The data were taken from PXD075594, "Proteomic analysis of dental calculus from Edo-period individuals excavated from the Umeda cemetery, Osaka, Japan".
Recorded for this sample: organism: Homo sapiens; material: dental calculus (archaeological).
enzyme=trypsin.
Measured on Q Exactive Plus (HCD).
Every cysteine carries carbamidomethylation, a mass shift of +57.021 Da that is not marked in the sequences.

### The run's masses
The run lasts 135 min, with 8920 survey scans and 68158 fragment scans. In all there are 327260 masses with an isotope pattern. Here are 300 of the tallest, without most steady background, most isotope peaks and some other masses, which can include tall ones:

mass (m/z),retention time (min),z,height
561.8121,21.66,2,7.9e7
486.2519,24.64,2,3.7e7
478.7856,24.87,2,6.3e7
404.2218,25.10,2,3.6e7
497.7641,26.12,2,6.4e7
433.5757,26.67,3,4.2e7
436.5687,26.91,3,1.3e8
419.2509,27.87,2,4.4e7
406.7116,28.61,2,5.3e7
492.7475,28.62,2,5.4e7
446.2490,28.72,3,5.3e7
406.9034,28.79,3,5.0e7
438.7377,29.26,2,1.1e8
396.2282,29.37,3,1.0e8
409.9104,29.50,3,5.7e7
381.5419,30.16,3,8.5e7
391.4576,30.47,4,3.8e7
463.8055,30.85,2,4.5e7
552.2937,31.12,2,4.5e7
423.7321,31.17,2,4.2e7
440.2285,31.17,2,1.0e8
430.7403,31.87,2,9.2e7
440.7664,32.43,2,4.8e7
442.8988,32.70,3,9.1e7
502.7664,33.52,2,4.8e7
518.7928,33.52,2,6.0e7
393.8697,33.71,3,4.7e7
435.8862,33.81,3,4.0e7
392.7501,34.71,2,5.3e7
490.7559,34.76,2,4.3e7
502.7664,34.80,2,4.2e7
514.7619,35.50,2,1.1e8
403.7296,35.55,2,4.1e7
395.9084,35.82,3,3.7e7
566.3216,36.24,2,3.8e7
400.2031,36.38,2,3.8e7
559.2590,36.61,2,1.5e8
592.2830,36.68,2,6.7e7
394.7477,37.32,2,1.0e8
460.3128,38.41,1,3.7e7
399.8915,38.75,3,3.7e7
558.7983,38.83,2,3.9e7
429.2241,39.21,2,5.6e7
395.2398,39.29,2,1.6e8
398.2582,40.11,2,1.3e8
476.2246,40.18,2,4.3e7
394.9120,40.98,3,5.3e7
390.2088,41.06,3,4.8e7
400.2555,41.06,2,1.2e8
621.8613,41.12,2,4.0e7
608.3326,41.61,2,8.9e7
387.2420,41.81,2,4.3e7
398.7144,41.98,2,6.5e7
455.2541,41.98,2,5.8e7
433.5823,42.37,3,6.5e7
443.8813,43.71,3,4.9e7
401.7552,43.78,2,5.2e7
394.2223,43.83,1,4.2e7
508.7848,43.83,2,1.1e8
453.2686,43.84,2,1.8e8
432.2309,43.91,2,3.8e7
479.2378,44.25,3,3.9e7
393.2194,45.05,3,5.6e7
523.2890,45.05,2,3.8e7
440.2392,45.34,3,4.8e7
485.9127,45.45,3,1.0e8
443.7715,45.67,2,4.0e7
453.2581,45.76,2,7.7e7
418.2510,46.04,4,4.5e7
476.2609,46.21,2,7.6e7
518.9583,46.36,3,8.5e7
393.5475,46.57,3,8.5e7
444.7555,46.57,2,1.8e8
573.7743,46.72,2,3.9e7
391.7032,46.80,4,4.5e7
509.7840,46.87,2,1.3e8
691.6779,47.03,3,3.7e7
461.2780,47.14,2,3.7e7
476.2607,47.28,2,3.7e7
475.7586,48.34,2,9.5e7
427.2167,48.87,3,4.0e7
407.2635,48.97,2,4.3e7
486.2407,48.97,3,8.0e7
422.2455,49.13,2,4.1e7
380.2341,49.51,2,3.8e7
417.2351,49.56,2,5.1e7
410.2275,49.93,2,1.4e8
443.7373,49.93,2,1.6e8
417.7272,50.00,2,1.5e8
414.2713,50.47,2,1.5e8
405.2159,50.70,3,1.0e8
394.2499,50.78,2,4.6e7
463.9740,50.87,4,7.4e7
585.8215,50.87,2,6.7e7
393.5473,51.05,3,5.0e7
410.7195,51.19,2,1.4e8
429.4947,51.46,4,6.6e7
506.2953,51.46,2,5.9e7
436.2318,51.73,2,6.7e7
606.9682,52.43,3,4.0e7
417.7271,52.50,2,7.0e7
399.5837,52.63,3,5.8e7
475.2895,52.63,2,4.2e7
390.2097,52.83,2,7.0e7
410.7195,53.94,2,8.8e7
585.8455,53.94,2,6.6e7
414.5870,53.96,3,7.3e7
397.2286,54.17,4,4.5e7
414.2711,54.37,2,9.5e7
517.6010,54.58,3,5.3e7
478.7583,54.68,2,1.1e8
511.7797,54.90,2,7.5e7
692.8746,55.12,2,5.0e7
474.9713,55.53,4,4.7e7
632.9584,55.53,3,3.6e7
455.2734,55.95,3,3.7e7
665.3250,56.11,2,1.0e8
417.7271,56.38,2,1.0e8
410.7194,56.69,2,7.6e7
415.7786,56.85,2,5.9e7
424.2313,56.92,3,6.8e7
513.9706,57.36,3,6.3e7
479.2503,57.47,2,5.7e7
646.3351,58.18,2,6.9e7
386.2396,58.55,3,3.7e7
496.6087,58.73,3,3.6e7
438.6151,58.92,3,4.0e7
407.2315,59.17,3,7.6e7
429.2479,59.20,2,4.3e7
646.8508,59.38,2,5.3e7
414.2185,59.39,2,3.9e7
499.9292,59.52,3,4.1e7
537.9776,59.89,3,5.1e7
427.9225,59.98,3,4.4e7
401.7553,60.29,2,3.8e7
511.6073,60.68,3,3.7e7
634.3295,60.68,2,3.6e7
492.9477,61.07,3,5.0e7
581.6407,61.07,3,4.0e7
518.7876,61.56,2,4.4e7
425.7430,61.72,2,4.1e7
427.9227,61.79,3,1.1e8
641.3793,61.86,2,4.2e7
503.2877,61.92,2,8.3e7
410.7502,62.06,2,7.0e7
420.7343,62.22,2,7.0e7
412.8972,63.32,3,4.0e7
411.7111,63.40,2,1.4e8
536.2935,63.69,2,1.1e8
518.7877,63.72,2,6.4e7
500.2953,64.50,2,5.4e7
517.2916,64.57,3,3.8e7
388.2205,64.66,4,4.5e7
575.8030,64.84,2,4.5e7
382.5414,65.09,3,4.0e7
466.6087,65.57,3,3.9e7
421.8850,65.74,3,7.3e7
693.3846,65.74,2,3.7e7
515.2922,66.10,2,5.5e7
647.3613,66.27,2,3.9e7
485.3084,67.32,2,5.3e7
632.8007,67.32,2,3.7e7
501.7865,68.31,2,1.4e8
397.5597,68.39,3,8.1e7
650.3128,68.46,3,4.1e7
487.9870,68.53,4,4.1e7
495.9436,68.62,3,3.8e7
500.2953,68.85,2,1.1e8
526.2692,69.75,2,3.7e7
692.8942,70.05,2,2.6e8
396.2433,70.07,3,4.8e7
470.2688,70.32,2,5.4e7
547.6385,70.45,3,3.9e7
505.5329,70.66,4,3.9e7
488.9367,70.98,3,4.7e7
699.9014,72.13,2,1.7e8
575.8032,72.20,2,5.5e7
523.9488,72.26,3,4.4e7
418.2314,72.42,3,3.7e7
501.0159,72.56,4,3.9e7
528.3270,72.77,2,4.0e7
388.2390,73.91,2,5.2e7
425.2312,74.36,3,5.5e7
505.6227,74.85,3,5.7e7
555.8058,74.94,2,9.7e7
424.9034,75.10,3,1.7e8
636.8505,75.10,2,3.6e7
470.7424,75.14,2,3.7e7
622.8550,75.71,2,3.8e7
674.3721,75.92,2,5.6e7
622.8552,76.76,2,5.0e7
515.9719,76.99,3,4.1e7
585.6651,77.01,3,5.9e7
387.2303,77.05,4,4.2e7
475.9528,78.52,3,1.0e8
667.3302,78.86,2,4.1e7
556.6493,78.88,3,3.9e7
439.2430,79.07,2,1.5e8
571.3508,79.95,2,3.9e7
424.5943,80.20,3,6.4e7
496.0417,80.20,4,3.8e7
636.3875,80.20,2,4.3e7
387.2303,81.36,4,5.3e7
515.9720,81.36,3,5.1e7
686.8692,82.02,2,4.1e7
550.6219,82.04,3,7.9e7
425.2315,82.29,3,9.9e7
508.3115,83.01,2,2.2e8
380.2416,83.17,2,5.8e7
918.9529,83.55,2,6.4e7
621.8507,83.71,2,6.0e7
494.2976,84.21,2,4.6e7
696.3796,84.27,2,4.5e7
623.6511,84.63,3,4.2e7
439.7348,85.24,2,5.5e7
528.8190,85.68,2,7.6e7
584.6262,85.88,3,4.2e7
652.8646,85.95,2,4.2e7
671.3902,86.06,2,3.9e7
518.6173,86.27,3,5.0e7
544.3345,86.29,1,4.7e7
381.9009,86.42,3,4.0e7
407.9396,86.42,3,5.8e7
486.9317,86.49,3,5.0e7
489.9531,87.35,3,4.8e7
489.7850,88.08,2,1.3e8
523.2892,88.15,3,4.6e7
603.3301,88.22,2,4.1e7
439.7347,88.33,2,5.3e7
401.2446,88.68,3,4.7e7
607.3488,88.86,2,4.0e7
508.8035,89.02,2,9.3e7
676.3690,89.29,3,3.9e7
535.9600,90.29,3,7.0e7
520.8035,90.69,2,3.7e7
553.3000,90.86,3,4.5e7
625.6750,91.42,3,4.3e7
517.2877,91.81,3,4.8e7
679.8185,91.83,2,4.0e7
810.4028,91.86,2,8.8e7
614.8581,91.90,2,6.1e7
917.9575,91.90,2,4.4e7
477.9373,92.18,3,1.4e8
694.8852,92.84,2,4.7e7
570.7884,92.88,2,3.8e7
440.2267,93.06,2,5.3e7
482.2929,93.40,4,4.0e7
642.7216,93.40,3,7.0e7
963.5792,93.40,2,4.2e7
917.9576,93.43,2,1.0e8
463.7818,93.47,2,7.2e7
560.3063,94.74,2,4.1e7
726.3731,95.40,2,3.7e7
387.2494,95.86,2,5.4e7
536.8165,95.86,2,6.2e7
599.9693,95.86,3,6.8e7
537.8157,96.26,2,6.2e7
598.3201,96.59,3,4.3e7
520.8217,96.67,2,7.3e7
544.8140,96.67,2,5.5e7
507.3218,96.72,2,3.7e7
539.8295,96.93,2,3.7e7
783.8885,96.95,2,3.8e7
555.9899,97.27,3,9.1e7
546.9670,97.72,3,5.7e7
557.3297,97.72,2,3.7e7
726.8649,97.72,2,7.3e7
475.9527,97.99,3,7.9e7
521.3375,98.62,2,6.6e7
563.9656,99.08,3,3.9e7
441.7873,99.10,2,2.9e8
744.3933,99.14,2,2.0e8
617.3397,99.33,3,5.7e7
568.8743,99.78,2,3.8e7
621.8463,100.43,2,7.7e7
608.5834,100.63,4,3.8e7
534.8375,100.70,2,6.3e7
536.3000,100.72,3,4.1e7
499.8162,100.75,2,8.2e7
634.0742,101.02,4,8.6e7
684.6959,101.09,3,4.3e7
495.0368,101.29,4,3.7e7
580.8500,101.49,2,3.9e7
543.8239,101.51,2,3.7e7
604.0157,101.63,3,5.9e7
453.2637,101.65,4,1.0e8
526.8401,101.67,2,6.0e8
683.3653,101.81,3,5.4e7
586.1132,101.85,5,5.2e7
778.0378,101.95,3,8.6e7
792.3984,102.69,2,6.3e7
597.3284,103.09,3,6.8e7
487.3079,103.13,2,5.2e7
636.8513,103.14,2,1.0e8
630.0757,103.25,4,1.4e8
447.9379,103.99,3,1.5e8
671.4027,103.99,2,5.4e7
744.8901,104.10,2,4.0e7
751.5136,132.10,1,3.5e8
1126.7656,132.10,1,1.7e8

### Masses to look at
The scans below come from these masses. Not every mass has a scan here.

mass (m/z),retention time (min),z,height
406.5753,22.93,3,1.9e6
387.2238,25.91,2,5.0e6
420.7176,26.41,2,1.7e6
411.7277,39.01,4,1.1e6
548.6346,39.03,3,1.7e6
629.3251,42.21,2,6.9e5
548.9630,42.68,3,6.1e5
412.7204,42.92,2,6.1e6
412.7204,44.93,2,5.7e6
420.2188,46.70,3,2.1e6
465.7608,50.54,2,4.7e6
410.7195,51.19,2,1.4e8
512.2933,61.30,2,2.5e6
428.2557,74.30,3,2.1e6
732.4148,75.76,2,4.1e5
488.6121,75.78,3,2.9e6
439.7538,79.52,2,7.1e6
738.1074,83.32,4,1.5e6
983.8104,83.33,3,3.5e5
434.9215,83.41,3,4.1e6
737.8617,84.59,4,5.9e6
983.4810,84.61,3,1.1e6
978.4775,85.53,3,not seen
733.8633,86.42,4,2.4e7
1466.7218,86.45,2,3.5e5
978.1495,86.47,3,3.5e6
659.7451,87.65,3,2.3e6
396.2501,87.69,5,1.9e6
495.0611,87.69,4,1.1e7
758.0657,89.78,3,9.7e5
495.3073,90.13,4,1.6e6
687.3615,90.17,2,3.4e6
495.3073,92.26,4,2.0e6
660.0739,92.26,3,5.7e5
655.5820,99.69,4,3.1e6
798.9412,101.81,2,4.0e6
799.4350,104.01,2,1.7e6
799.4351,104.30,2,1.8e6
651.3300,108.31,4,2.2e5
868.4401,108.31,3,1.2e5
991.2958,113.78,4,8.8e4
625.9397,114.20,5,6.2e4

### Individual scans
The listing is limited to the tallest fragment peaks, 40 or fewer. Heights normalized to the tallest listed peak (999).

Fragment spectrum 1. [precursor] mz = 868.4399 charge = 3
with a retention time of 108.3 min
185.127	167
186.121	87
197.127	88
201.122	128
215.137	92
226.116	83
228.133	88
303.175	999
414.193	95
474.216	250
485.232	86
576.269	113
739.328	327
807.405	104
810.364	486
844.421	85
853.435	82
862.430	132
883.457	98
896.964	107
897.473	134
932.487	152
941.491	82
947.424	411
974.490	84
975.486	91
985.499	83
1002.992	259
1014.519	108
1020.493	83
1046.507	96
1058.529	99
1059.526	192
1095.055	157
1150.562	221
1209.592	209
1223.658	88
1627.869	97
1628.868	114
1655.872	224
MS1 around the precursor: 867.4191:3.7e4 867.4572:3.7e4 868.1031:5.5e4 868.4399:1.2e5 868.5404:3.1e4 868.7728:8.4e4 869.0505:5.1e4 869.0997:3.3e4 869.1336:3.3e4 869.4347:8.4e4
Sequence: ALNDALGIERGLMTTVHAYTGDQR as its M+1 isotope (very high, 99%)
Marked peaks: 185.127 b2, 201.122 int. TV, 228.133 int. LN, 303.175 y2, 414.193 b4, 474.216 y8^2, 485.232 b5, 576.269 y5, 739.328 y6, 810.364 y7, 844.421 y15-H2O^2, 853.435 y15^2, 862.430 prec-NH3^3, 896.964 b17^2, 897.473 b9, 932.487 b18^2, 947.424 y8, 974.490 y17^2, 1002.992 y18^2, 1046.507 y9, 1059.526 y19^2, 1095.055 y20^2, 1150.562 b22^2, 1209.592 y22^2, 1223.658 b12, 1627.869 a16, 1628.868 a16 13C, 1655.872 b16

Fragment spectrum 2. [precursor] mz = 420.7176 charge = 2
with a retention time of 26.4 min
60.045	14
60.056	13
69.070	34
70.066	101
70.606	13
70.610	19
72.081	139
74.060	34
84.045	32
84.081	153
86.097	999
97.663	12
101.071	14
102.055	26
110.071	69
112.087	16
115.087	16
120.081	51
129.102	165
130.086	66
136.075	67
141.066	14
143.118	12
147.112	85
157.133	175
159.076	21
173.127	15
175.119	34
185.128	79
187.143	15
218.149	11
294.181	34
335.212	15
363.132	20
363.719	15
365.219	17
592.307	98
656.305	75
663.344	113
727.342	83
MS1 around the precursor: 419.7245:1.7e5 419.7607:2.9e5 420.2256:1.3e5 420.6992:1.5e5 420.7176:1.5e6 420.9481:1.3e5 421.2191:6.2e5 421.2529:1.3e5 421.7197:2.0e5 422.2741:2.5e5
Sequence: IAGSM(+15.99)AFK (moderate, 65%); alternatively LAGSM(+15.99)AFK (very low, 35%)
Mass alone cannot separate the I and L versions.
Marked peaks for the leading candidate: 60.045 immonium S, 84.081 immonium K-NH3, 86.097 immonium L/I, 120.081 immonium F, 129.102 y1-H2O, 130.086 y1-NH3, 147.112 y1, 157.133 a2, 185.128 b2, 294.181 y2, 363.132 int. AGSM(+15.99), 365.219 y3, 592.307 y6-CH4SO, 656.305 y6, 663.344 y7-CH4SO, 727.342 y7

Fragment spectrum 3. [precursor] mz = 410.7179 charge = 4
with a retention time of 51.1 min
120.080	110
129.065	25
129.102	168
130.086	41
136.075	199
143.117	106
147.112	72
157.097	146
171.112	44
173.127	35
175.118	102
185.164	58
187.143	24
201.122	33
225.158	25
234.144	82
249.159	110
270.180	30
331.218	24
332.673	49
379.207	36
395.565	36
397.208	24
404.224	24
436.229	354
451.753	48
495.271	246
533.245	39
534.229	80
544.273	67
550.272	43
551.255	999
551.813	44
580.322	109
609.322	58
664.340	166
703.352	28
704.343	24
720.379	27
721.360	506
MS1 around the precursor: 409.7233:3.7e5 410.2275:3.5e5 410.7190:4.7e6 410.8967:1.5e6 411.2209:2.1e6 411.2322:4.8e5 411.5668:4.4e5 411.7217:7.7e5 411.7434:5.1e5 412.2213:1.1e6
Sequence: none found

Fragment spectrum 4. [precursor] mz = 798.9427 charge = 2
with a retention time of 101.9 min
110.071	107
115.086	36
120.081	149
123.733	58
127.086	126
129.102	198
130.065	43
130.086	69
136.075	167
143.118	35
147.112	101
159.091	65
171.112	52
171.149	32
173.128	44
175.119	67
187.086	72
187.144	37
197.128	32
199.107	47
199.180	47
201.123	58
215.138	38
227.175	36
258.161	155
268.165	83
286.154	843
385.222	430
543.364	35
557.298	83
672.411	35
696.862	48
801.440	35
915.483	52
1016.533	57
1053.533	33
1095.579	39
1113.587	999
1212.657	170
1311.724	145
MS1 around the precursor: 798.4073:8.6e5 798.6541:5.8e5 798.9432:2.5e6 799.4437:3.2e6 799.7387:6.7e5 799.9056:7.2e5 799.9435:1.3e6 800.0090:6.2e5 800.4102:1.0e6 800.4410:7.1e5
Sequence: VWVVPTNEELAIAR (very high, 99%)
Marked peaks: 159.091 immonium W, 171.112 int. PT-CO, 175.119 y1, 197.128 int. VP, 199.107 int. PT, 258.161 a2, 286.154 b2, 385.222 b3, 543.364 y5, 557.298 y10^2, 801.440 y7, 915.483 y8, 1016.533 y9, 1095.579 y10-H2O, 1113.587 y10, 1212.657 y11, 1311.724 y12

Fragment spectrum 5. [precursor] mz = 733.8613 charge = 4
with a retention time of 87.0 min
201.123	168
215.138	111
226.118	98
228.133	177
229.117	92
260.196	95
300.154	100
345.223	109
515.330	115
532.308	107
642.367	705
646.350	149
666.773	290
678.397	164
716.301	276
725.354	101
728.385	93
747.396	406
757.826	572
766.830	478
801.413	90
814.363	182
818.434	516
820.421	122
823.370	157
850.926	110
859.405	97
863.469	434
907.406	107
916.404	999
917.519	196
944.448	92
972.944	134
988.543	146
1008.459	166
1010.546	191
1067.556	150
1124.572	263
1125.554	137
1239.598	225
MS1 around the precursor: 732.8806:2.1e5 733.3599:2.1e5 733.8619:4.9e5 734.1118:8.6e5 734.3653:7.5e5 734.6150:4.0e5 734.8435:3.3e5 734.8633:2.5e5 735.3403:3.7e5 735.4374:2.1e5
Sequence: TMTSHRSGETEDVTIADLAVATNSGQIK (high, 90%)
Marked peaks: 201.123 int. VT, 215.138 int. TI, 229.117 int. DL, 260.196 y2, 300.154 int. IAD, 532.308 y5, 646.350 y6, 666.773 b12^2, 716.301 b13^2, 747.396 y7, 757.826 b14-H2O^2, 766.830 b14^2, 801.413 y8-NH3, 814.363 b15-H2O^2, 818.434 y8, 823.370 b15^2, 907.406 b17-H2O^2, 916.404 b17^2, 917.519 y9, 944.448 y27^3, 972.944 b18^2, 988.543 y10, 1008.459 b19^2

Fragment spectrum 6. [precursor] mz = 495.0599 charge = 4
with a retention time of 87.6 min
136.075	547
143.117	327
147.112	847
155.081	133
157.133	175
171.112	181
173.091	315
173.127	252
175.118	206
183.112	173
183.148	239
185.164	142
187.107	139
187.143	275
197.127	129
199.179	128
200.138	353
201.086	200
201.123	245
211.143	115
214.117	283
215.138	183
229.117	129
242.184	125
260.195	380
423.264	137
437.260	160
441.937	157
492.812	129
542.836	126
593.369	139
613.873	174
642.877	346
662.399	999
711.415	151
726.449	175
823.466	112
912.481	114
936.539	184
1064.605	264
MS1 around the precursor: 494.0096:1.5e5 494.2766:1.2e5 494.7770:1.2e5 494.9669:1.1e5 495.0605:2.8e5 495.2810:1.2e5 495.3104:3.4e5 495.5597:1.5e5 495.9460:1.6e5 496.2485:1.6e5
Sequence: AKVNIKPLEDRVLIQIK (high, 90%)
Marked peaks: 147.112 y1, 183.112 b2-NH3, 200.138 b2, 242.184 y2-H2O, 260.195 y2, 441.937 y11^3, 492.812 y8^2, 593.369 y15^3, 613.873 y10^2, 662.399 y11^2, 726.449 y12^2

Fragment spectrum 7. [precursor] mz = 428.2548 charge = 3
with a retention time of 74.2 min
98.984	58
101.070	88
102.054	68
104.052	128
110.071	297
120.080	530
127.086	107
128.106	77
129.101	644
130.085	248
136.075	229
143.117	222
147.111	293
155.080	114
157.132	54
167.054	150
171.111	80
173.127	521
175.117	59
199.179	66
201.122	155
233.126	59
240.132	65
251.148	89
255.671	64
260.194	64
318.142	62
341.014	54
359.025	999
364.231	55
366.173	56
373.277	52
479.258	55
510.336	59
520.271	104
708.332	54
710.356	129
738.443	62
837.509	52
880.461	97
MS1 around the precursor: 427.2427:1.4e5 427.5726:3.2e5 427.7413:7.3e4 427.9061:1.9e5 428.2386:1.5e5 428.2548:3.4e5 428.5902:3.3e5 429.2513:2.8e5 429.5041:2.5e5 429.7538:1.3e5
Sequence: KGPYVDLHLLK (very high, 99%)
Marked peaks: 110.071 immonium H, 129.101 y1-H2O, 130.085 y1-NH3, 136.075 immonium Y, 147.111 y1, 255.671 y4^2, 260.194 y2, 318.142 int. GPY, 364.231 int. LHL, 366.173 int. DLH, 373.277 y3, 479.258 int. DLHL, 510.336 y4, 738.443 y6, 837.509 y7

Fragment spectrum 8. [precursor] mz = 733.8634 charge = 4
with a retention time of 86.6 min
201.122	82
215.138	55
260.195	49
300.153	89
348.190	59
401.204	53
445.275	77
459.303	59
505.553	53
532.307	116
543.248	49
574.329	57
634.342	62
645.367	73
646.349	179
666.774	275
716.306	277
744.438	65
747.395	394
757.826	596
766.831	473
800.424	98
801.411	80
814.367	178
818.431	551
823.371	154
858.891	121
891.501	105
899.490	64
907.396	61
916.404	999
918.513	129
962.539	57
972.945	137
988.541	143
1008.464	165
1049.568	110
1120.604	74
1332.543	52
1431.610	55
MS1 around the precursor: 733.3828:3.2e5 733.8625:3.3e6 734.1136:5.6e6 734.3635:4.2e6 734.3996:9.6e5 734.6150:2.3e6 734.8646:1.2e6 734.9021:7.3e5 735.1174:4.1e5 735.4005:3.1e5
Same precursor as scan 5 and at about the same time. Shared peaks include scan 5's b18^2, b19^2, y2, y5, y6, y7, y8 and y10.
Sequence: TMTSHRSGETEDVTIADLAVATNSGQIK (very high, 99%)
Marked peaks: 201.122 int. VT, 215.138 int. TI, 260.195 y2, 300.153 int. IAD, 401.204 y8-NH3^2, 445.275 y4, 532.307 y5, 646.349 y6, 666.774 b12^2, 716.306 b13^2, 747.395 y7, 757.826 b14-H2O^2, 766.831 b14^2, 800.424 y8-H2O, 801.411 y8-NH3, 814.367 b15-H2O^2, 818.431 y8, 823.371 b15^2, 858.891 b16^2, 899.490 y9-H2O, 907.396 b17-H2O^2, 916.404 b17^2, 972.945 b18^2, 988.541 y10, 1008.464 b19^2, 1332.543 b12, 1431.610 b13

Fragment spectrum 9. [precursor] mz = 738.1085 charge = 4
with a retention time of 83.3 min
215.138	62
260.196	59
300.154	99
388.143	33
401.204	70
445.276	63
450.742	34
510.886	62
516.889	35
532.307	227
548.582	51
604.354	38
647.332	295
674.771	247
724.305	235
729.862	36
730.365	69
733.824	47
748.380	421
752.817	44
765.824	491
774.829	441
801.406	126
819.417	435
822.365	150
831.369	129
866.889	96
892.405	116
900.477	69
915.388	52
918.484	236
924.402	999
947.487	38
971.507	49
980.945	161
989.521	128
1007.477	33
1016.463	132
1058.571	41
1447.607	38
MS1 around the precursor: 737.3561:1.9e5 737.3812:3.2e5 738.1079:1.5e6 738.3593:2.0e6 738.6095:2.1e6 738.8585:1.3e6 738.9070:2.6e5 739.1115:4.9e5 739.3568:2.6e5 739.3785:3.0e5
Compared with scan 8, this peptide measures about 16.98 Da heavier. Recurring here: scan 8's y2, y4 and y5.
Sequence: TM(+15.99)TSHRSGETEDVTIADLAVATN(+0.98)SGQIK (very high, 98%)
Marked peaks: 215.138 int. TI, 260.196 y2, 300.154 int. IAD, 388.143 int. N(+0.98)SGQ, 401.204 y8-H2O^2, 445.276 y4, 450.742 y9-H2O^2, 516.889 b14^3, 532.307 y5, 647.332 y6, 674.771 b12^2, 724.305 b13^2, 730.365 y7-H2O, 748.380 y7, 765.824 b14-H2O^2, 774.829 b14^2, 801.406 y8-H2O, 819.417 y8, 822.365 b15-H2O^2, 831.369 b15^2, 866.889 b16^2, 900.477 y9-H2O, 918.484 y9, 924.402 b17^2, 971.507 y10-H2O, 980.945 b18^2, 989.521 y10, 1016.463 b19^2, 1447.607 b13

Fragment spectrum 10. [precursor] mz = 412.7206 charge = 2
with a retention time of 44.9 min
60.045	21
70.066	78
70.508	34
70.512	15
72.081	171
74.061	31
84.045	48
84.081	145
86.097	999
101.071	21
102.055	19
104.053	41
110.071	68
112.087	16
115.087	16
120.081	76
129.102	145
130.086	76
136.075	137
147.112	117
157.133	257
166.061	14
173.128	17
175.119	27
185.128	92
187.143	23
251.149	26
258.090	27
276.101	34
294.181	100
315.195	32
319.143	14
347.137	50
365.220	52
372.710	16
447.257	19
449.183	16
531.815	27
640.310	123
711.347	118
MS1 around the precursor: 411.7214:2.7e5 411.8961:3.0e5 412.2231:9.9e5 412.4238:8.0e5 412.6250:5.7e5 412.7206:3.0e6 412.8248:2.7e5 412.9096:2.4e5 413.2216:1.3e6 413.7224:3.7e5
Sequence: IAGSMAFK (moderate, 65%); alternatively LAGSMAFK (very low, 35%)
Mass alone cannot separate the I and L versions.
Marked peaks for the leading candidate: 60.045 immonium S, 84.081 immonium K-NH3, 86.097 immonium L/I, 104.053 immonium M, 120.081 immonium F, 129.102 y1-H2O, 130.086 y1-NH3, 147.112 y1, 157.133 a2, 185.128 b2, 258.090 int. GSM-H2O, 276.101 int. GSM, 294.181 y2, 347.137 int. AGSM, 365.220 y3, 640.310 y6, 711.347 y7

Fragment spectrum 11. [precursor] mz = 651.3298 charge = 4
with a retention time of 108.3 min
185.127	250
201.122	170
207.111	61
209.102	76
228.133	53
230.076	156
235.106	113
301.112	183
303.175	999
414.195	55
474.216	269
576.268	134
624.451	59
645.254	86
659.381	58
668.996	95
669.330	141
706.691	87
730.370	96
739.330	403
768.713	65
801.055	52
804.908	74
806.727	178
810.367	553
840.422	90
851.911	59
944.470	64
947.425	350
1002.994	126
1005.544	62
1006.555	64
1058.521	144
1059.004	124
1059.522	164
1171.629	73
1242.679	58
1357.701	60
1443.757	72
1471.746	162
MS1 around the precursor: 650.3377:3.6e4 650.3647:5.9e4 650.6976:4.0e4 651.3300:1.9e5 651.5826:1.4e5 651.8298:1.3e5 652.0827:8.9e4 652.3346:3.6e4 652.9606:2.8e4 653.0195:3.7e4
Sequence: ALNDALGIERGLMTTVHAYTGDQR (high, 90%)
Marked peaks: 185.127 b2, 201.122 int. TV, 207.111 int. AY-CO, 209.102 int. HA, 228.133 int. LN, 230.076 int. ND, 235.106 int. AY, 301.112 int. NDA, 303.175 y2, 414.195 b4, 474.216 y8^2, 576.268 y5, 668.996 y18^3, 669.330 y18^3 13C, 706.691 y19^3, 730.370 y20^3, 739.330 y6, 768.713 y21^3, 806.727 y22^3, 810.367 y7, 947.425 y8, 1002.994 y18^2

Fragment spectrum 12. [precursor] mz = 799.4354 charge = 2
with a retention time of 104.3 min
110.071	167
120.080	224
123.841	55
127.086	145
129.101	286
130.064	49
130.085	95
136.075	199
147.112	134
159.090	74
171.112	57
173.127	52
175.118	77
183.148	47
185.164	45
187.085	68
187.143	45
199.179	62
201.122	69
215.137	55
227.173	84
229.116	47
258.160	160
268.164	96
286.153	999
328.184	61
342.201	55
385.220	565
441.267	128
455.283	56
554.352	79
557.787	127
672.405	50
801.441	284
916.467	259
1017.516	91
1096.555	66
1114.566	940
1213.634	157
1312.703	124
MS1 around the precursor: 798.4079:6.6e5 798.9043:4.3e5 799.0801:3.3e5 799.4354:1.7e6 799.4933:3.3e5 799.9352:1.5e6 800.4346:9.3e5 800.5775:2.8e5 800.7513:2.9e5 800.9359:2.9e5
Compared with scan 4, this peptide measures about 0.99 Da heavier. Shared peaks include scan 4's b2, b3, y1 and y7. Shifted by that mass, divided by the ion's charge: that scan's y8 to 916.467, y9 to 1017.516, y10 to 1114.566, y10^2 to 557.787, y11 to 1213.634.
Sequence: VWVVPTN(+0.98)EELAIAR (very high, 99%)
Marked peaks: 159.090 immonium W, 175.118 y1, 258.160 a2, 286.153 b2, 385.220 b3, 557.787 y10^2, 672.405 y6, 801.441 y7, 916.467 y8, 1017.516 y9, 1096.555 y10-H2O, 1114.566 y10, 1213.634 y11, 1312.703 y12

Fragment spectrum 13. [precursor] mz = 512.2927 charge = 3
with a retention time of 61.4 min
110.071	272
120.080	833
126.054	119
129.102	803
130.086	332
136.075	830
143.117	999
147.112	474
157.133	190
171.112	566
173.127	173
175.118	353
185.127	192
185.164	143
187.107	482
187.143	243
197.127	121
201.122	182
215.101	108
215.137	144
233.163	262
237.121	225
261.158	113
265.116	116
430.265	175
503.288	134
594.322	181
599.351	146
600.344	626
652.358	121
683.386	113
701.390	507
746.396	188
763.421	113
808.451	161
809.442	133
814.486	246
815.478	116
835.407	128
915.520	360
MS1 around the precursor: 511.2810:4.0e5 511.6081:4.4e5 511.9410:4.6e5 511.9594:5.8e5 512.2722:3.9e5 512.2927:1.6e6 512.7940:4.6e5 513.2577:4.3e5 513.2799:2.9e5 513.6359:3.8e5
Sequence: AVIATYTITPERAK as its M+1 isotope (very high, 99%)
Marked peaks: 129.102 y1-H2O, 130.086 y1-NH3, 136.075 immonium Y, 143.117 a2, 147.112 y1, 157.133 int. IA-CO, 171.112 b2, 185.127 int. IA, 187.143 int. TI-CO, 197.127 int. TI-H2O, 201.122 y2-NH3, 215.137 int. TI, 237.121 int. TY-CO, 265.116 int. TY, 503.288 y4, 600.344 y5, 701.390 y6, 915.520 y8

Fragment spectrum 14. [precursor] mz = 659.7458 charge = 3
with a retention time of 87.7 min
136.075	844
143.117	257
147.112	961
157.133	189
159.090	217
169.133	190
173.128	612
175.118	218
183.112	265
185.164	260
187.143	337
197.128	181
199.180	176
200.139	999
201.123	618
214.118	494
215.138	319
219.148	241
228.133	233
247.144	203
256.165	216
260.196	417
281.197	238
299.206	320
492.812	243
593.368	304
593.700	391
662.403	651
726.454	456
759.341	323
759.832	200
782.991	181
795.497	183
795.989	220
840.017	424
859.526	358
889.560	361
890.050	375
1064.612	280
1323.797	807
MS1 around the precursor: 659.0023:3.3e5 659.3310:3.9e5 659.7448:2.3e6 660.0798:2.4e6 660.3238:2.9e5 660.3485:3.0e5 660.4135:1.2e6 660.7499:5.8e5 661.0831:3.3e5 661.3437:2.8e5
The same neutral mass as scan 6, in a different charge state and at about the same time. The peaks in common include that scan's b2, y1, y2, y8^2, y11^2, y12^2 and y15^3.
Sequence: AKVNIKPLEDRVLIQIK (very high, 99%)
Marked peaks: 147.112 y1, 183.112 b2-NH3, 200.139 b2, 214.118 int. VN, 228.133 int. NI, 260.196 y2, 281.197 b3-H2O, 299.206 b3, 492.812 y8^2, 593.368 y15^3, 593.700 y15^3 13C, 662.403 y11^2, 726.454 y12^2, 782.991 y13^2, 795.497 b14^2, 840.017 y14^2, 859.526 b15^2, 1323.797 y11

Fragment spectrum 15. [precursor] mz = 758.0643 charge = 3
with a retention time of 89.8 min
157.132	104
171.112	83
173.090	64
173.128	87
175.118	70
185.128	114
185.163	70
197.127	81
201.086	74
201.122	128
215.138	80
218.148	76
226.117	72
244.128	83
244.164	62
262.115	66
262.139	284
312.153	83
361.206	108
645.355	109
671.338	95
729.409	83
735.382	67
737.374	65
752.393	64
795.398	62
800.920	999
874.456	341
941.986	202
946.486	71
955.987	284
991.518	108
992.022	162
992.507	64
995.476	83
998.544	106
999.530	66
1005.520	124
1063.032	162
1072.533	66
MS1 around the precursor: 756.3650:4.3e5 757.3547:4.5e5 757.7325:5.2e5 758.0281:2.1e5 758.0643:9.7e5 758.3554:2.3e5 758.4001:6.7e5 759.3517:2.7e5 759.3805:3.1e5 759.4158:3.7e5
Sequence: AEITRRIAGYASPVDFYVDK as its M+1 isotope (high, 90%)
Marked peaks: 157.132 int. IA-CO, 173.090 a2, 185.128 int. IA, 197.127 int. PV, 201.086 b2, 215.138 int. IT, 244.128 y2-H2O, 262.139 y2, 312.153 int. PVD, 361.206 y3, 671.338 y5, 800.920 b15^2, 874.456 b16^2, 955.987 b17^2, 1005.520 b18^2, 1063.032 b19^2

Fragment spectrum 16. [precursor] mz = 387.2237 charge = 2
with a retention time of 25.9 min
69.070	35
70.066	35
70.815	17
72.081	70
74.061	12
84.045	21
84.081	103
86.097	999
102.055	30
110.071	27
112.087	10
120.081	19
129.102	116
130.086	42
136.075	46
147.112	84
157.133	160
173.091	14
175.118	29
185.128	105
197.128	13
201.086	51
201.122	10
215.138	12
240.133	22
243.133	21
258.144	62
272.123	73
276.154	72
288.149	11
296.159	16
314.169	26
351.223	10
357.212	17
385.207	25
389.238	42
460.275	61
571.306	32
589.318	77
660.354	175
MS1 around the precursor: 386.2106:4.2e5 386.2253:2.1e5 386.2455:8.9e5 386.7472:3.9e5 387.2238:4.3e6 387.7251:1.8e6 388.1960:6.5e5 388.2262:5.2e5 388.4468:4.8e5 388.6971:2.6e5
Sequence: LAEAELK (moderate, 70%); alternatively LAEALEK (very low, 20%)
These differ by one swap of neighbours.
Marked peaks for the leading candidate: 84.045 immonium E-H2O, 84.081 immonium K-NH3, 86.097 immonium L/I, 102.055 immonium E, 129.102 y1-H2O, 130.086 y1-NH3, 147.112 y1, 157.133 a2, 173.091 int. AE-CO, 185.128 b2, 201.086 int. AE, 215.138 int. EL-CO, 243.133 int. EL, 272.123 int. AEA, 296.159 b3-H2O, 314.169 b3, 357.212 a4, 385.207 b4, 389.238 y3, 460.275 y4, 571.306 y5-H2O, 589.318 y5, 660.354 y6

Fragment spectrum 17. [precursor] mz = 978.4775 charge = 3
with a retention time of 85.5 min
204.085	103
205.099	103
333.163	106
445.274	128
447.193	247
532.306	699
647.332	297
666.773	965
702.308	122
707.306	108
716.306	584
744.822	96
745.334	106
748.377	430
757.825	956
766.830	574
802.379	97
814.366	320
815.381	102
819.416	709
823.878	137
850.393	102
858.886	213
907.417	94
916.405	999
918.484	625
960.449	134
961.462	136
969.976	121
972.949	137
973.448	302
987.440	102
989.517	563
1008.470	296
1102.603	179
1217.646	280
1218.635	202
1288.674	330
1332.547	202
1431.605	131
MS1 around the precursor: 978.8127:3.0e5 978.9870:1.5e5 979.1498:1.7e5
Compared with scan 8, the neutral mass is about 0.99 Da heavier. The peaks in common include that scan's b13^2, b14^2, b16^2, b17^2, b18^2, b19^2, y4 and y5. Shifted by that mass: that scan's y6 to 647.332, y7 to 748.377, y8 to 819.416, y10 to 989.517.
Sequence: TMTSHRSGETEDVTIADLAVATN(+0.98)SGQIK (very high, 99%)
Marked peaks: 205.099 a2, 445.274 y4, 532.306 y5, 647.332 y6, 666.773 b12^2, 707.306 b13-H2O^2, 716.306 b13^2, 748.377 y7, 757.825 b14-H2O^2, 766.830 b14^2, 802.379 y8-NH3, 814.366 b15-H2O^2, 819.416 y8, 858.886 b16^2, 916.405 b17^2, 918.484 y9, 972.949 b18^2, 973.448 b18^2 13C, 987.440 b9, 989.517 y10, 1008.470 b19^2, 1102.603 y11, 1217.646 y12, 1288.674 y13, 1332.547 b12, 1431.605 b13

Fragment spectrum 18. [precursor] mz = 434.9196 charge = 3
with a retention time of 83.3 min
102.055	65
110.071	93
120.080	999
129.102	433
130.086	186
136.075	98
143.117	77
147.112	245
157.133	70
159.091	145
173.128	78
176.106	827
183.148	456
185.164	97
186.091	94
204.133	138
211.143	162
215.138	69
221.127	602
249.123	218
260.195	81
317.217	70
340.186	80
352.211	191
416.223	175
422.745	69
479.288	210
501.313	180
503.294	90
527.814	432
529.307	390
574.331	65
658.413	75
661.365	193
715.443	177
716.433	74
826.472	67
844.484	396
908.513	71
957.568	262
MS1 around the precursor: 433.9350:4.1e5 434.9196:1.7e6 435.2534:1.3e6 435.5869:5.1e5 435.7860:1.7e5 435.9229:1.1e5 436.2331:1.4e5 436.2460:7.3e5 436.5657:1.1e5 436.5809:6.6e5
Sequence: FTPLELRELGK (very high, 99%)
Marked peaks: 102.055 immonium E, 120.080 immonium F, 129.102 y1-H2O, 130.086 y1-NH3, 147.112 y1, 183.148 int. PL-CO, 204.133 y2, 211.143 int. PL, 221.127 a2, 249.123 b2, 317.217 y3, 340.186 int. PLE, 352.211 y9^3, 422.745 y7^2, 479.288 y8^2, 527.814 y9^2, 715.443 y6, 826.472 y7-H2O, 844.484 y7, 957.568 y8

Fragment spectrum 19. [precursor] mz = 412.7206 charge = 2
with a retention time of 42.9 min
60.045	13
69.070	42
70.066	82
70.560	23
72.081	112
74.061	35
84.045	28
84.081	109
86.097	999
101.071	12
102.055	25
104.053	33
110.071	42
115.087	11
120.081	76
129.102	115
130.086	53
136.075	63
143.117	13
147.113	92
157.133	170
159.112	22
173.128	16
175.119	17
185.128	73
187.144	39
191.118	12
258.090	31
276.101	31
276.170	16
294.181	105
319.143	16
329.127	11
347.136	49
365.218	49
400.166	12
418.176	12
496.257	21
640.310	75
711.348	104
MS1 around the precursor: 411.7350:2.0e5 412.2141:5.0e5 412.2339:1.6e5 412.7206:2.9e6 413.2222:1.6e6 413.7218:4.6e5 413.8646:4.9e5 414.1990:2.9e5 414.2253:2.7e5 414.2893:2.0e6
Sequence: IAGSMAFK (moderate, 65%); alternatively LAGSMAFK (very low, 35%)
Mass alone cannot separate the I and L versions.
Marked peaks for the leading candidate: 60.045 immonium S, 84.081 immonium K-NH3, 86.097 immonium L/I, 104.053 immonium M, 120.081 immonium F, 129.102 y1-H2O, 130.086 y1-NH3, 147.113 y1, 157.133 a2, 185.128 b2, 258.090 int. GSM-H2O, 276.101 int. GSM, 276.170 y2-H2O, 294.181 y2, 347.136 int. AGSM, 365.218 y3, 496.257 y4, 640.310 y6, 711.348 y7

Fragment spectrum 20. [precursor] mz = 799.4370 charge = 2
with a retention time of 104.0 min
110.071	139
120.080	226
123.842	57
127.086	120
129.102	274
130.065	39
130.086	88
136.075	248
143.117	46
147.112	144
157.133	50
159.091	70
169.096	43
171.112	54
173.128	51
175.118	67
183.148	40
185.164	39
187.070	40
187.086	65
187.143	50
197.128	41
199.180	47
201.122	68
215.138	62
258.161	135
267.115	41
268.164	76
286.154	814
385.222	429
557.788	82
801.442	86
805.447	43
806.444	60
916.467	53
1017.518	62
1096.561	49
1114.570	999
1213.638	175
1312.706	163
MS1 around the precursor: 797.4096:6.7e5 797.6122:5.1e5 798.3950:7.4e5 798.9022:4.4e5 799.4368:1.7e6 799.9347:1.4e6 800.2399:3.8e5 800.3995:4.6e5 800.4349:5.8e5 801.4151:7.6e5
Same precursor as scan 12 and at about the same time. The peaks in common include scan 12's y1, y7, y8, y9, y10, y10^2, y11 and y12.
Sequence: VWVVPTN(+0.98)EELAIAR (very high, 98%)
Marked peaks: 159.091 immonium W, 175.118 y1, 197.128 int. VP, 258.161 a2, 286.154 b2, 385.222 b3, 557.788 y10^2, 801.442 y7, 916.467 y8, 1017.518 y9, 1096.561 y10-H2O, 1114.570 y10, 1213.638 y11, 1312.706 y12

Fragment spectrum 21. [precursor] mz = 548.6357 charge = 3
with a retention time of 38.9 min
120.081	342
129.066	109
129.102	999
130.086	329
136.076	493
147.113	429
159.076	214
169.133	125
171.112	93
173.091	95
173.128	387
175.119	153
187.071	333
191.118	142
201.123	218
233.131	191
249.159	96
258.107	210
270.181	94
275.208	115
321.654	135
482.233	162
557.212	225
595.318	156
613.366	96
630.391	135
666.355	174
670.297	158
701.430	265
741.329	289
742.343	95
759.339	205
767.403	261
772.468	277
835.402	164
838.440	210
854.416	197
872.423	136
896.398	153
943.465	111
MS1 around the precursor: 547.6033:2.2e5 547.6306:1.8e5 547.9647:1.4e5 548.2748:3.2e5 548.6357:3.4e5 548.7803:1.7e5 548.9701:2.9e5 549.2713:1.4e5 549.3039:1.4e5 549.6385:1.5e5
Sequence: ECERIALAAQQVKK (high, 90%)
Marked peaks: 129.102 y1-H2O, 130.086 y1-NH3, 147.113 y1, 275.208 y2, 557.212 b4-H2O, 613.366 y5-NH3, 630.391 y5, 670.297 b5-H2O, 701.430 y6, 741.329 b6-H2O, 759.339 b6, 772.468 y7, 854.416 b7-H2O, 872.423 b7, 943.465 b8

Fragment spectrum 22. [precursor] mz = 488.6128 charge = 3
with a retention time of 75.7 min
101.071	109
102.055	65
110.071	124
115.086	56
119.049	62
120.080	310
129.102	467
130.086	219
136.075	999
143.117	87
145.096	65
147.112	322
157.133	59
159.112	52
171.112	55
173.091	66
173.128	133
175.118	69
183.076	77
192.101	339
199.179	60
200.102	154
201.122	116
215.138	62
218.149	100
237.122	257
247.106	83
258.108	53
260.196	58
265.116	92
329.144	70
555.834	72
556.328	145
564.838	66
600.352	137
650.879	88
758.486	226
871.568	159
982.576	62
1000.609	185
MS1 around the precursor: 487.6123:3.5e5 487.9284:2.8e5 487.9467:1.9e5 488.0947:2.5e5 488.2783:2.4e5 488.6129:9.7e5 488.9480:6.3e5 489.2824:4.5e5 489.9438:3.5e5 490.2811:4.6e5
Sequence: YTAQEISARILAK (very high, 99%)
Marked peaks: 101.071 immonium Q, 102.055 immonium E, 129.102 y1-H2O, 130.086 y1-NH3, 136.075 immonium Y, 145.096 int. TA-CO, 147.112 y1, 173.091 int. TA, 200.102 int. AQ, 201.122 y2-NH3, 218.149 y2, 237.122 a2, 247.106 b2-H2O, 258.108 int. QE, 265.116 b2, 329.144 int. AQE, 555.834 y10-H2O^2, 556.328 y10-NH3^2, 564.838 y10^2, 600.352 y11^2, 650.879 y12^2, 758.486 y7, 871.568 y8, 1000.609 y9

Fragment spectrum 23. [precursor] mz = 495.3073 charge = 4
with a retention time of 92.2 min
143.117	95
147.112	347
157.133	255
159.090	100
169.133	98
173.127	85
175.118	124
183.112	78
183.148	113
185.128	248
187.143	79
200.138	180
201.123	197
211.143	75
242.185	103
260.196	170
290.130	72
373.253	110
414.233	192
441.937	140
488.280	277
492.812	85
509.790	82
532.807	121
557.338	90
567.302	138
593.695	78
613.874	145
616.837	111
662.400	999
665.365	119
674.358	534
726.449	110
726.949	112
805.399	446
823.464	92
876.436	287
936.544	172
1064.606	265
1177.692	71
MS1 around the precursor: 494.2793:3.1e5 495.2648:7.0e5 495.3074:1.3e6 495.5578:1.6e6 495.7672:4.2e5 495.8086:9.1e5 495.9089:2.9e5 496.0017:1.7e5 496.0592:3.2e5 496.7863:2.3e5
Relative to scan 14, the neutral mass is about 0.98 Da heavier. Recurring here: that scan's b2, y1, y2, y8^2, y11^2 and y12^2. Shifted by that mass, divided by the ion's charge: scan 14's y15^3 to 593.695.
Sequence: AKVN(+0.98)IKPLEDRVLIQIK (high, 95%)
Marked peaks: 147.112 y1, 183.112 b2-NH3, 200.138 b2, 242.185 y2-H2O, 260.196 y2, 414.233 b4, 441.937 y11^3, 492.812 y8^2, 557.338 y9^2, 593.695 y15^3, 613.874 y10^2, 662.400 y11^2, 726.449 y12^2, 726.949 y12^2 13C

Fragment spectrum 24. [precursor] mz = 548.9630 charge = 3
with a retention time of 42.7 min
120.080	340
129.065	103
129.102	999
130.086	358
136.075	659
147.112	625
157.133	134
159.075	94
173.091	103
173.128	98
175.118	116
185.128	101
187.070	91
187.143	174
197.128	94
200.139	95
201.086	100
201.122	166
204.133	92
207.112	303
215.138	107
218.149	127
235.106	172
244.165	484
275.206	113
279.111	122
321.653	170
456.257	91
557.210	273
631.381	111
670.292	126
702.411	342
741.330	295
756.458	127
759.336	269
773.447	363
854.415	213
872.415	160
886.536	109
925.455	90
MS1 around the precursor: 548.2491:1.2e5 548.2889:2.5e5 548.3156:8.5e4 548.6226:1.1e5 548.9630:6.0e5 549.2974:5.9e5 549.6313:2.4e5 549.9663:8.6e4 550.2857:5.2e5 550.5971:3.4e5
Sequence: ECERIALAAQ(+0.98)QVKK (low, 50%); alternatively ECERIALAAQQ(+0.98)VKK (low, 40%)
The site of the modification is ambiguous.
Marked peaks for the leading candidate: 129.102 y1-H2O, 130.086 y1-NH3, 147.112 y1, 157.133 int. IA-CO, 173.091 int. AQ(+0.98)-CO, 185.128 int. IA, 201.086 int. AQ(+0.98), 275.206 y2, 279.111 b4-H2O^2, 557.210 b4-H2O, 631.381 y5, 670.292 b5-H2O, 702.411 y6, 741.330 b6-H2O, 759.336 b6, 773.447 y7, 854.415 b7-H2O, 872.415 b7, 886.536 y8, 925.455 b8-H2O

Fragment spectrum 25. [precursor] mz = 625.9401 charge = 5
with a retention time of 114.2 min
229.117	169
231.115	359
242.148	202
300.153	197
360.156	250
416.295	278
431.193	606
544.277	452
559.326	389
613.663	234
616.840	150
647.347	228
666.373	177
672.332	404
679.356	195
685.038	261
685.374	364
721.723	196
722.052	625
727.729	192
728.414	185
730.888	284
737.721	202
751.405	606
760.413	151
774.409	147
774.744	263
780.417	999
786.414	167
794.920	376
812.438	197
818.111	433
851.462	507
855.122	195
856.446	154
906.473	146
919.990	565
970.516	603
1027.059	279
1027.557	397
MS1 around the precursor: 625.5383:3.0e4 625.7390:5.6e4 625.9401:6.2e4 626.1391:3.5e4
Sequence: MVEALQLSAQLTHLQEVDMTRIAELRK as its M+2 isotope (very high, 98%)
Marked peaks: 229.117 int. VE, 231.115 b2, 242.148 int. LQ, 300.153 int. VEA, 360.156 b3, 416.295 y3, 431.193 b4, 544.277 b5, 559.326 y9^2, 613.663 y15^3, 616.840 y10^2, 647.347 y16^3, 666.373 y11^2, 672.332 b6, 685.038 y17^3, 685.374 y17^3 13C, 727.729 y18^3, 730.888 y12^2, 751.405 y19^3, 780.417 y20^3, 786.414 y13-NH3^2, 794.920 y13^2, 818.111 y21^3, 851.462 y14^2, 919.990 y15^2, 970.516 y16^2, 1027.059 y17^2, 1027.557 y17^2 13C

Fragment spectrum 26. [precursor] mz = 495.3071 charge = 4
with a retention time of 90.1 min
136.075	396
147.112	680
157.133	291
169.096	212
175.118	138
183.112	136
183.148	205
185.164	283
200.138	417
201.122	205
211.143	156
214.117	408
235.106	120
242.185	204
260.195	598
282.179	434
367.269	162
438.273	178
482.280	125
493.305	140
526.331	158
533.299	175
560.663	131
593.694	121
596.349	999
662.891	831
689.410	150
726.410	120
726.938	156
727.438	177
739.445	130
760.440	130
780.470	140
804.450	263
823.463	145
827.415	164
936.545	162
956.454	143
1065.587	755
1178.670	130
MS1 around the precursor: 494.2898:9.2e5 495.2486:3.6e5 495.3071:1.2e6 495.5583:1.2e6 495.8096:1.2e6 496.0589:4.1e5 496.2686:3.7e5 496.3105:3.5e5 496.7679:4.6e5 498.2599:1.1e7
The same precursor as scan 23, but 2 min earlier. A modification may sit on another residue here, which would move the fragments between the two sites. The peaks in common include scan 23's b2, y1, y2 and y15^3.
Sequence: AKVNIKPLEDRVLIQ(+0.98)IK (moderate, 80%); alternatively other (very low, 20%)
Marked peaks: 147.112 y1, 183.112 b2-NH3, 200.138 b2, 242.185 y2-H2O, 260.195 y2, 282.179 b3-NH3, 493.305 y8^2, 526.331 b5, 593.694 y15^3, 662.891 y11^2, 726.938 y12^2, 727.438 y12^2 13C

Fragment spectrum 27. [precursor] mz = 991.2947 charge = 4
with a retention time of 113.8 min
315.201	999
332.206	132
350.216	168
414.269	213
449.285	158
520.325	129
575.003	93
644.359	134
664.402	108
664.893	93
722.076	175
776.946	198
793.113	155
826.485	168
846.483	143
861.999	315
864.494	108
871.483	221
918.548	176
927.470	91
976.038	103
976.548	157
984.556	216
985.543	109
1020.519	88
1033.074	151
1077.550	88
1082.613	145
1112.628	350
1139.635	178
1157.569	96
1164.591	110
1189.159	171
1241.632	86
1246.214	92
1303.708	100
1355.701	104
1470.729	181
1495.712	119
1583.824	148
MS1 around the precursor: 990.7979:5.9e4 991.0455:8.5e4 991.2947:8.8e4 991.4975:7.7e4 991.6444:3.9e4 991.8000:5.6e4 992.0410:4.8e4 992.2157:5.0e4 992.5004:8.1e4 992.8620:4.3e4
Sequence: HVIVATGSVPRPLPQVAIDNVNVLDNEGALNLTEVPAK as its M+2 isotope (very high, 98%)
Marked peaks: 315.201 y3, 332.206 b3-H2O, 350.216 b3, 414.269 y4, 449.285 b4, 520.325 b5, 575.003 b17^3, 644.359 y6, 664.402 b13^2, 722.076 b21^3, 776.946 b15^2, 793.113 b23^3, 826.485 b16^2, 846.483 b9-H2O, 861.999 b17^2, 864.494 b9, 871.483 y8, 918.548 b18^2, 976.038 b19^2, 976.548 b19^2 13C, 984.556 y9, 1033.074 b20^2, 1082.613 b21^2, 1112.628 y11, 1139.635 b22^2, 1189.159 b23^2, 1355.701 y13, 1470.729 y14, 1583.824 y15

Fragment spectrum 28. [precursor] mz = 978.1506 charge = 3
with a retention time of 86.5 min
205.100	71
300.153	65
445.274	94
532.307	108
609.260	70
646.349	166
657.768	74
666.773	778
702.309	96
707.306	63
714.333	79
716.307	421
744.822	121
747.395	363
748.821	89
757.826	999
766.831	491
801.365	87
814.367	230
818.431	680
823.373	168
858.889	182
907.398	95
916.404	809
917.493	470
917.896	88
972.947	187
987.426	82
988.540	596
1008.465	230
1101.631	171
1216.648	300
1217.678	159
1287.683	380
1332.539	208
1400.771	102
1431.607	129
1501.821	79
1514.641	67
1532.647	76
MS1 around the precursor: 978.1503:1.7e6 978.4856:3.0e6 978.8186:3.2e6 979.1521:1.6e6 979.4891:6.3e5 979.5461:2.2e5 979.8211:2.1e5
Same neutral mass as scan 8, in a different charge state and at about the same time. Recurring here: scan 8's b18^2, b19^2, y4, y5, y6, y7, y8 and y10.
Sequence: TMTSHRSGETEDVTIADLAVATNSGQIK (very high, 99%)
Marked peaks: 205.100 a2, 300.153 int. IAD, 445.274 y4, 532.307 y5, 609.260 b11^2, 646.349 y6, 657.768 b12-H2O^2, 666.773 b12^2, 707.306 b13-H2O^2, 714.333 b6, 716.307 b13^2, 747.395 y7, 757.826 b14-H2O^2, 766.831 b14^2, 801.365 b7, 814.367 b15-H2O^2, 818.431 y8, 823.373 b15^2, 858.889 b16^2, 907.398 b17-H2O^2, 916.404 b17^2, 917.493 y9, 972.947 b18^2, 987.426 b9, 988.540 y10, 1008.465 b19^2, 1216.648 y12, 1287.683 y13, 1332.539 b12, 1400.771 y14, 1431.607 b13, 1501.821 y15, 1514.641 b14-H2O, 1532.647 b14

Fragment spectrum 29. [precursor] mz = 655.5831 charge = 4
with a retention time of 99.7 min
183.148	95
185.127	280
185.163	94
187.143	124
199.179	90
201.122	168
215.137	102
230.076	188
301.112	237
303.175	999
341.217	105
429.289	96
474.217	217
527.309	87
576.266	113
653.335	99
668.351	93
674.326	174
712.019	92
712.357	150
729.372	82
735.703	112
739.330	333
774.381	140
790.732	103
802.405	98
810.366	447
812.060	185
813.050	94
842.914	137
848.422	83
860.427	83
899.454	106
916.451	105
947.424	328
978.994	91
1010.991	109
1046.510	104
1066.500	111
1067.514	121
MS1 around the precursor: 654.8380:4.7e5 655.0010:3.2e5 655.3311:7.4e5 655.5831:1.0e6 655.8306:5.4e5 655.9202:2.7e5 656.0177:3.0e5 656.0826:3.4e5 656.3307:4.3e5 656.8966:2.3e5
Sequence: ALNDALGIERGLM(+15.99)TTVHAYTGDQR as its M+1 isotope (high, 90%)
Marked peaks: 185.127 b2, 201.122 int. TV, 230.076 int. ND, 301.112 int. NDA, 303.175 y2, 474.217 y8^2, 576.266 y5, 674.326 y18^3, 712.019 y19^3, 712.357 y19^3 13C, 735.703 y20^3, 739.330 y6, 810.366 y7, 812.060 y22^3, 947.424 y8, 978.994 y18-CH4SO^2, 1010.991 y18^2

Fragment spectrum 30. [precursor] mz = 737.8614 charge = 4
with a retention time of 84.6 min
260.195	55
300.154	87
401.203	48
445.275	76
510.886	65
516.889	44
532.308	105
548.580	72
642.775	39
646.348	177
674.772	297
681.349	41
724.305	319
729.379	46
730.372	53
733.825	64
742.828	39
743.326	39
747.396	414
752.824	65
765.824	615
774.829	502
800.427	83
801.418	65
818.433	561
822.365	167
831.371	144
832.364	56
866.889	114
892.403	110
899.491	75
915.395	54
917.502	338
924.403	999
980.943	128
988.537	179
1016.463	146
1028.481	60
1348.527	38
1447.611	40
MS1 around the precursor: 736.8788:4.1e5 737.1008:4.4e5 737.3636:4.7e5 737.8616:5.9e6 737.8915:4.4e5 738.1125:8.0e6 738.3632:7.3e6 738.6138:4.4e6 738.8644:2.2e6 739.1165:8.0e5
Compared with scan 9, the neutral mass is about 0.99 Da lighter. Recurring here: scan 9's b15^2, b16^2, b17^2, b18^2, b19^2, y2, y4 and y5. Shifted by that mass: scan 9's y6 to 646.348, y7 to 747.396, y8 to 818.433, y9 to 917.502, y10 to 988.537.
Sequence: TM(+15.99)TSHRSGETEDVTIADLAVATNSGQIK (very high, 99%)
Marked peaks: 260.195 y2, 300.154 int. IAD, 401.203 y8-NH3^2, 445.275 y4, 516.889 b14^3, 532.308 y5, 646.348 y6, 674.772 b12^2, 724.305 b13^2, 729.379 y7-H2O, 730.372 y7-NH3, 747.396 y7, 765.824 b14-H2O^2, 774.829 b14^2, 800.427 y8-H2O, 818.433 y8, 822.365 b15-H2O^2, 831.371 b15^2, 866.889 b16^2, 899.491 y9-H2O, 915.395 b17-H2O^2, 917.502 y9, 924.403 b17^2, 980.943 b18^2, 988.537 y10, 1016.463 b19^2, 1348.527 b12, 1447.611 b13

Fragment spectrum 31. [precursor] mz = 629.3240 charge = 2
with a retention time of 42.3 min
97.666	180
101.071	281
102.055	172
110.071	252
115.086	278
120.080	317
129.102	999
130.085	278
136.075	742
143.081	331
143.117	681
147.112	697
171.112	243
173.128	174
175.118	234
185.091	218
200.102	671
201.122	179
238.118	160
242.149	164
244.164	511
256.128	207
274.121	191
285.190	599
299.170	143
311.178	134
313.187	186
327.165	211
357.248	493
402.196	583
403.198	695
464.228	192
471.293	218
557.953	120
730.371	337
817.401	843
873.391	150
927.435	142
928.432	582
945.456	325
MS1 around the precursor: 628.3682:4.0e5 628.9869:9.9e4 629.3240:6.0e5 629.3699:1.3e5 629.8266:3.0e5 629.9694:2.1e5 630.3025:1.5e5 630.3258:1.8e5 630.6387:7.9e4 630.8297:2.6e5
Sequence: AAGIQSGSDNPLK (very high, 99%)
Marked peaks: 101.071 immonium Q, 115.086 a2, 129.102 y1-H2O, 130.085 y1-NH3, 143.081 b2, 147.112 y1, 200.102 b3, 242.149 int. AGI, 285.190 a4, 299.170 int. GIQ, 313.187 b4, 357.248 y3, 464.228 y9-H2O^2, 471.293 y4, 730.371 y7, 817.401 y8, 928.432 y9-NH3, 945.456 y9

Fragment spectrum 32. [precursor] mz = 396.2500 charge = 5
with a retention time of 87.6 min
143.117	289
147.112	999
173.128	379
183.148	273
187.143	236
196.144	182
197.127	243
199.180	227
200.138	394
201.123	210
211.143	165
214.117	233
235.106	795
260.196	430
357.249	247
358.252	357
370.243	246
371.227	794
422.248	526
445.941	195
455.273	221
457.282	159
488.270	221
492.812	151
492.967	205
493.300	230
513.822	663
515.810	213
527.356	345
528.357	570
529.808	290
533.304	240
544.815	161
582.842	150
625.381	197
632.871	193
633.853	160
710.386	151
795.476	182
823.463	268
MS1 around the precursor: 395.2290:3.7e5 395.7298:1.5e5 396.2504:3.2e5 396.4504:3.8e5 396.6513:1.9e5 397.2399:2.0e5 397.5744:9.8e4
Same neutral mass as scan 14, at another charge and at about the same time. The peaks in common include scan 14's b2, y1, y2 and y8^2.
Sequence: AKVNIKPLEDRVLIQIK (very high, 99%)
Marked peaks: 147.112 y1, 200.138 b2, 260.196 y2, 357.249 y6^2, 370.243 y3-H2O, 371.227 y3-NH3, 422.248 b11^3, 455.273 b12^3, 492.812 y8^2, 492.967 b13^3, 493.300 b13^3 13C, 632.871 b11^2

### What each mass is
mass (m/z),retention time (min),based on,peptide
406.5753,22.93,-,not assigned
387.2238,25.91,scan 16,LAEAELK (uncertain)
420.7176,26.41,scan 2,IAGSM(+15.99)AFK (I or L uncertain)
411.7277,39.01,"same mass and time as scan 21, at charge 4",ECERIALAAQQVKK
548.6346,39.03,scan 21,ECERIALAAQQVKK
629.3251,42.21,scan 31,AAGIQSGSDNPLK
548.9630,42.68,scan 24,ECERIALAAQ(+0.98)QVKK (site uncertain)
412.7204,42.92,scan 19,IAGSMAFK (I or L uncertain)
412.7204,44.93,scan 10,IAGSMAFK (I or L uncertain)
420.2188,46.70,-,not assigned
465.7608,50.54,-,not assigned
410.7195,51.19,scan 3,not assigned
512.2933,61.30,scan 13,AVIATYTITPERAK as its M+1 isotope
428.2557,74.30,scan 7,KGPYVDLHLLK
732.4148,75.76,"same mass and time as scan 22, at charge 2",YTAQEISARILAK
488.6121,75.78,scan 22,YTAQEISARILAK
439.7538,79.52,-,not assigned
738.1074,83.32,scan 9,TM(+15.99)TSHRSGETEDVTIADLAVATN(+0.98)SGQIK
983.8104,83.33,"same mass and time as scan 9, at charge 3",TM(+15.99)TSHRSGETEDVTIADLAVATN(+0.98)SGQIK
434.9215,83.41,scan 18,FTPLELRELGK
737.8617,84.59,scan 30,TM(+15.99)TSHRSGETEDVTIADLAVATNSGQIK
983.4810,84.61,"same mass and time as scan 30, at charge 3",TM(+15.99)TSHRSGETEDVTIADLAVATNSGQIK
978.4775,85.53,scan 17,TMTSHRSGETEDVTIADLAVATN(+0.98)SGQIK
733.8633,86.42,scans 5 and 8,TMTSHRSGETEDVTIADLAVATNSGQIK
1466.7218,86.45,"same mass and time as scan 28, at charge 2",TMTSHRSGETEDVTIADLAVATNSGQIK
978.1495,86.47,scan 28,TMTSHRSGETEDVTIADLAVATNSGQIK
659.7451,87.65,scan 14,AKVNIKPLEDRVLIQIK
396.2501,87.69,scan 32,AKVNIKPLEDRVLIQIK
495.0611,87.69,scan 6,AKVNIKPLEDRVLIQIK
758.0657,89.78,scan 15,AEITRRIAGYASPVDFYVDK as its M+1 isotope
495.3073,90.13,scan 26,AKVNIKPLEDRVLIQ(+0.98)IK (uncertain)
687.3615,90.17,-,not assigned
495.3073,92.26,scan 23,AKVN(+0.98)IKPLEDRVLIQIK
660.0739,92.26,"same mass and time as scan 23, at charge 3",AKVN(+0.98)IKPLEDRVLIQIK
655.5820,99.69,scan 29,ALNDALGIERGLM(+15.99)TTVHAYTGDQR as its M+1 isotope
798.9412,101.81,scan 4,VWVVPTNEELAIAR
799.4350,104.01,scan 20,VWVVPTN(+0.98)EELAIAR
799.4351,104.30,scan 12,VWVVPTN(+0.98)EELAIAR
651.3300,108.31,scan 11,ALNDALGIERGLMTTVHAYTGDQR
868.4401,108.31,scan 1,ALNDALGIERGLMTTVHAYTGDQR as its M+1 isotope
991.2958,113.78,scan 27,HVIVATGSVPRPLPQVAIDNVNVLDNEGALNLTEVPAK as its M+2 isotope
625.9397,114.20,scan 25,MVEALQLSAQLTHLQEVDMTRIAELRK as its M+2 isotope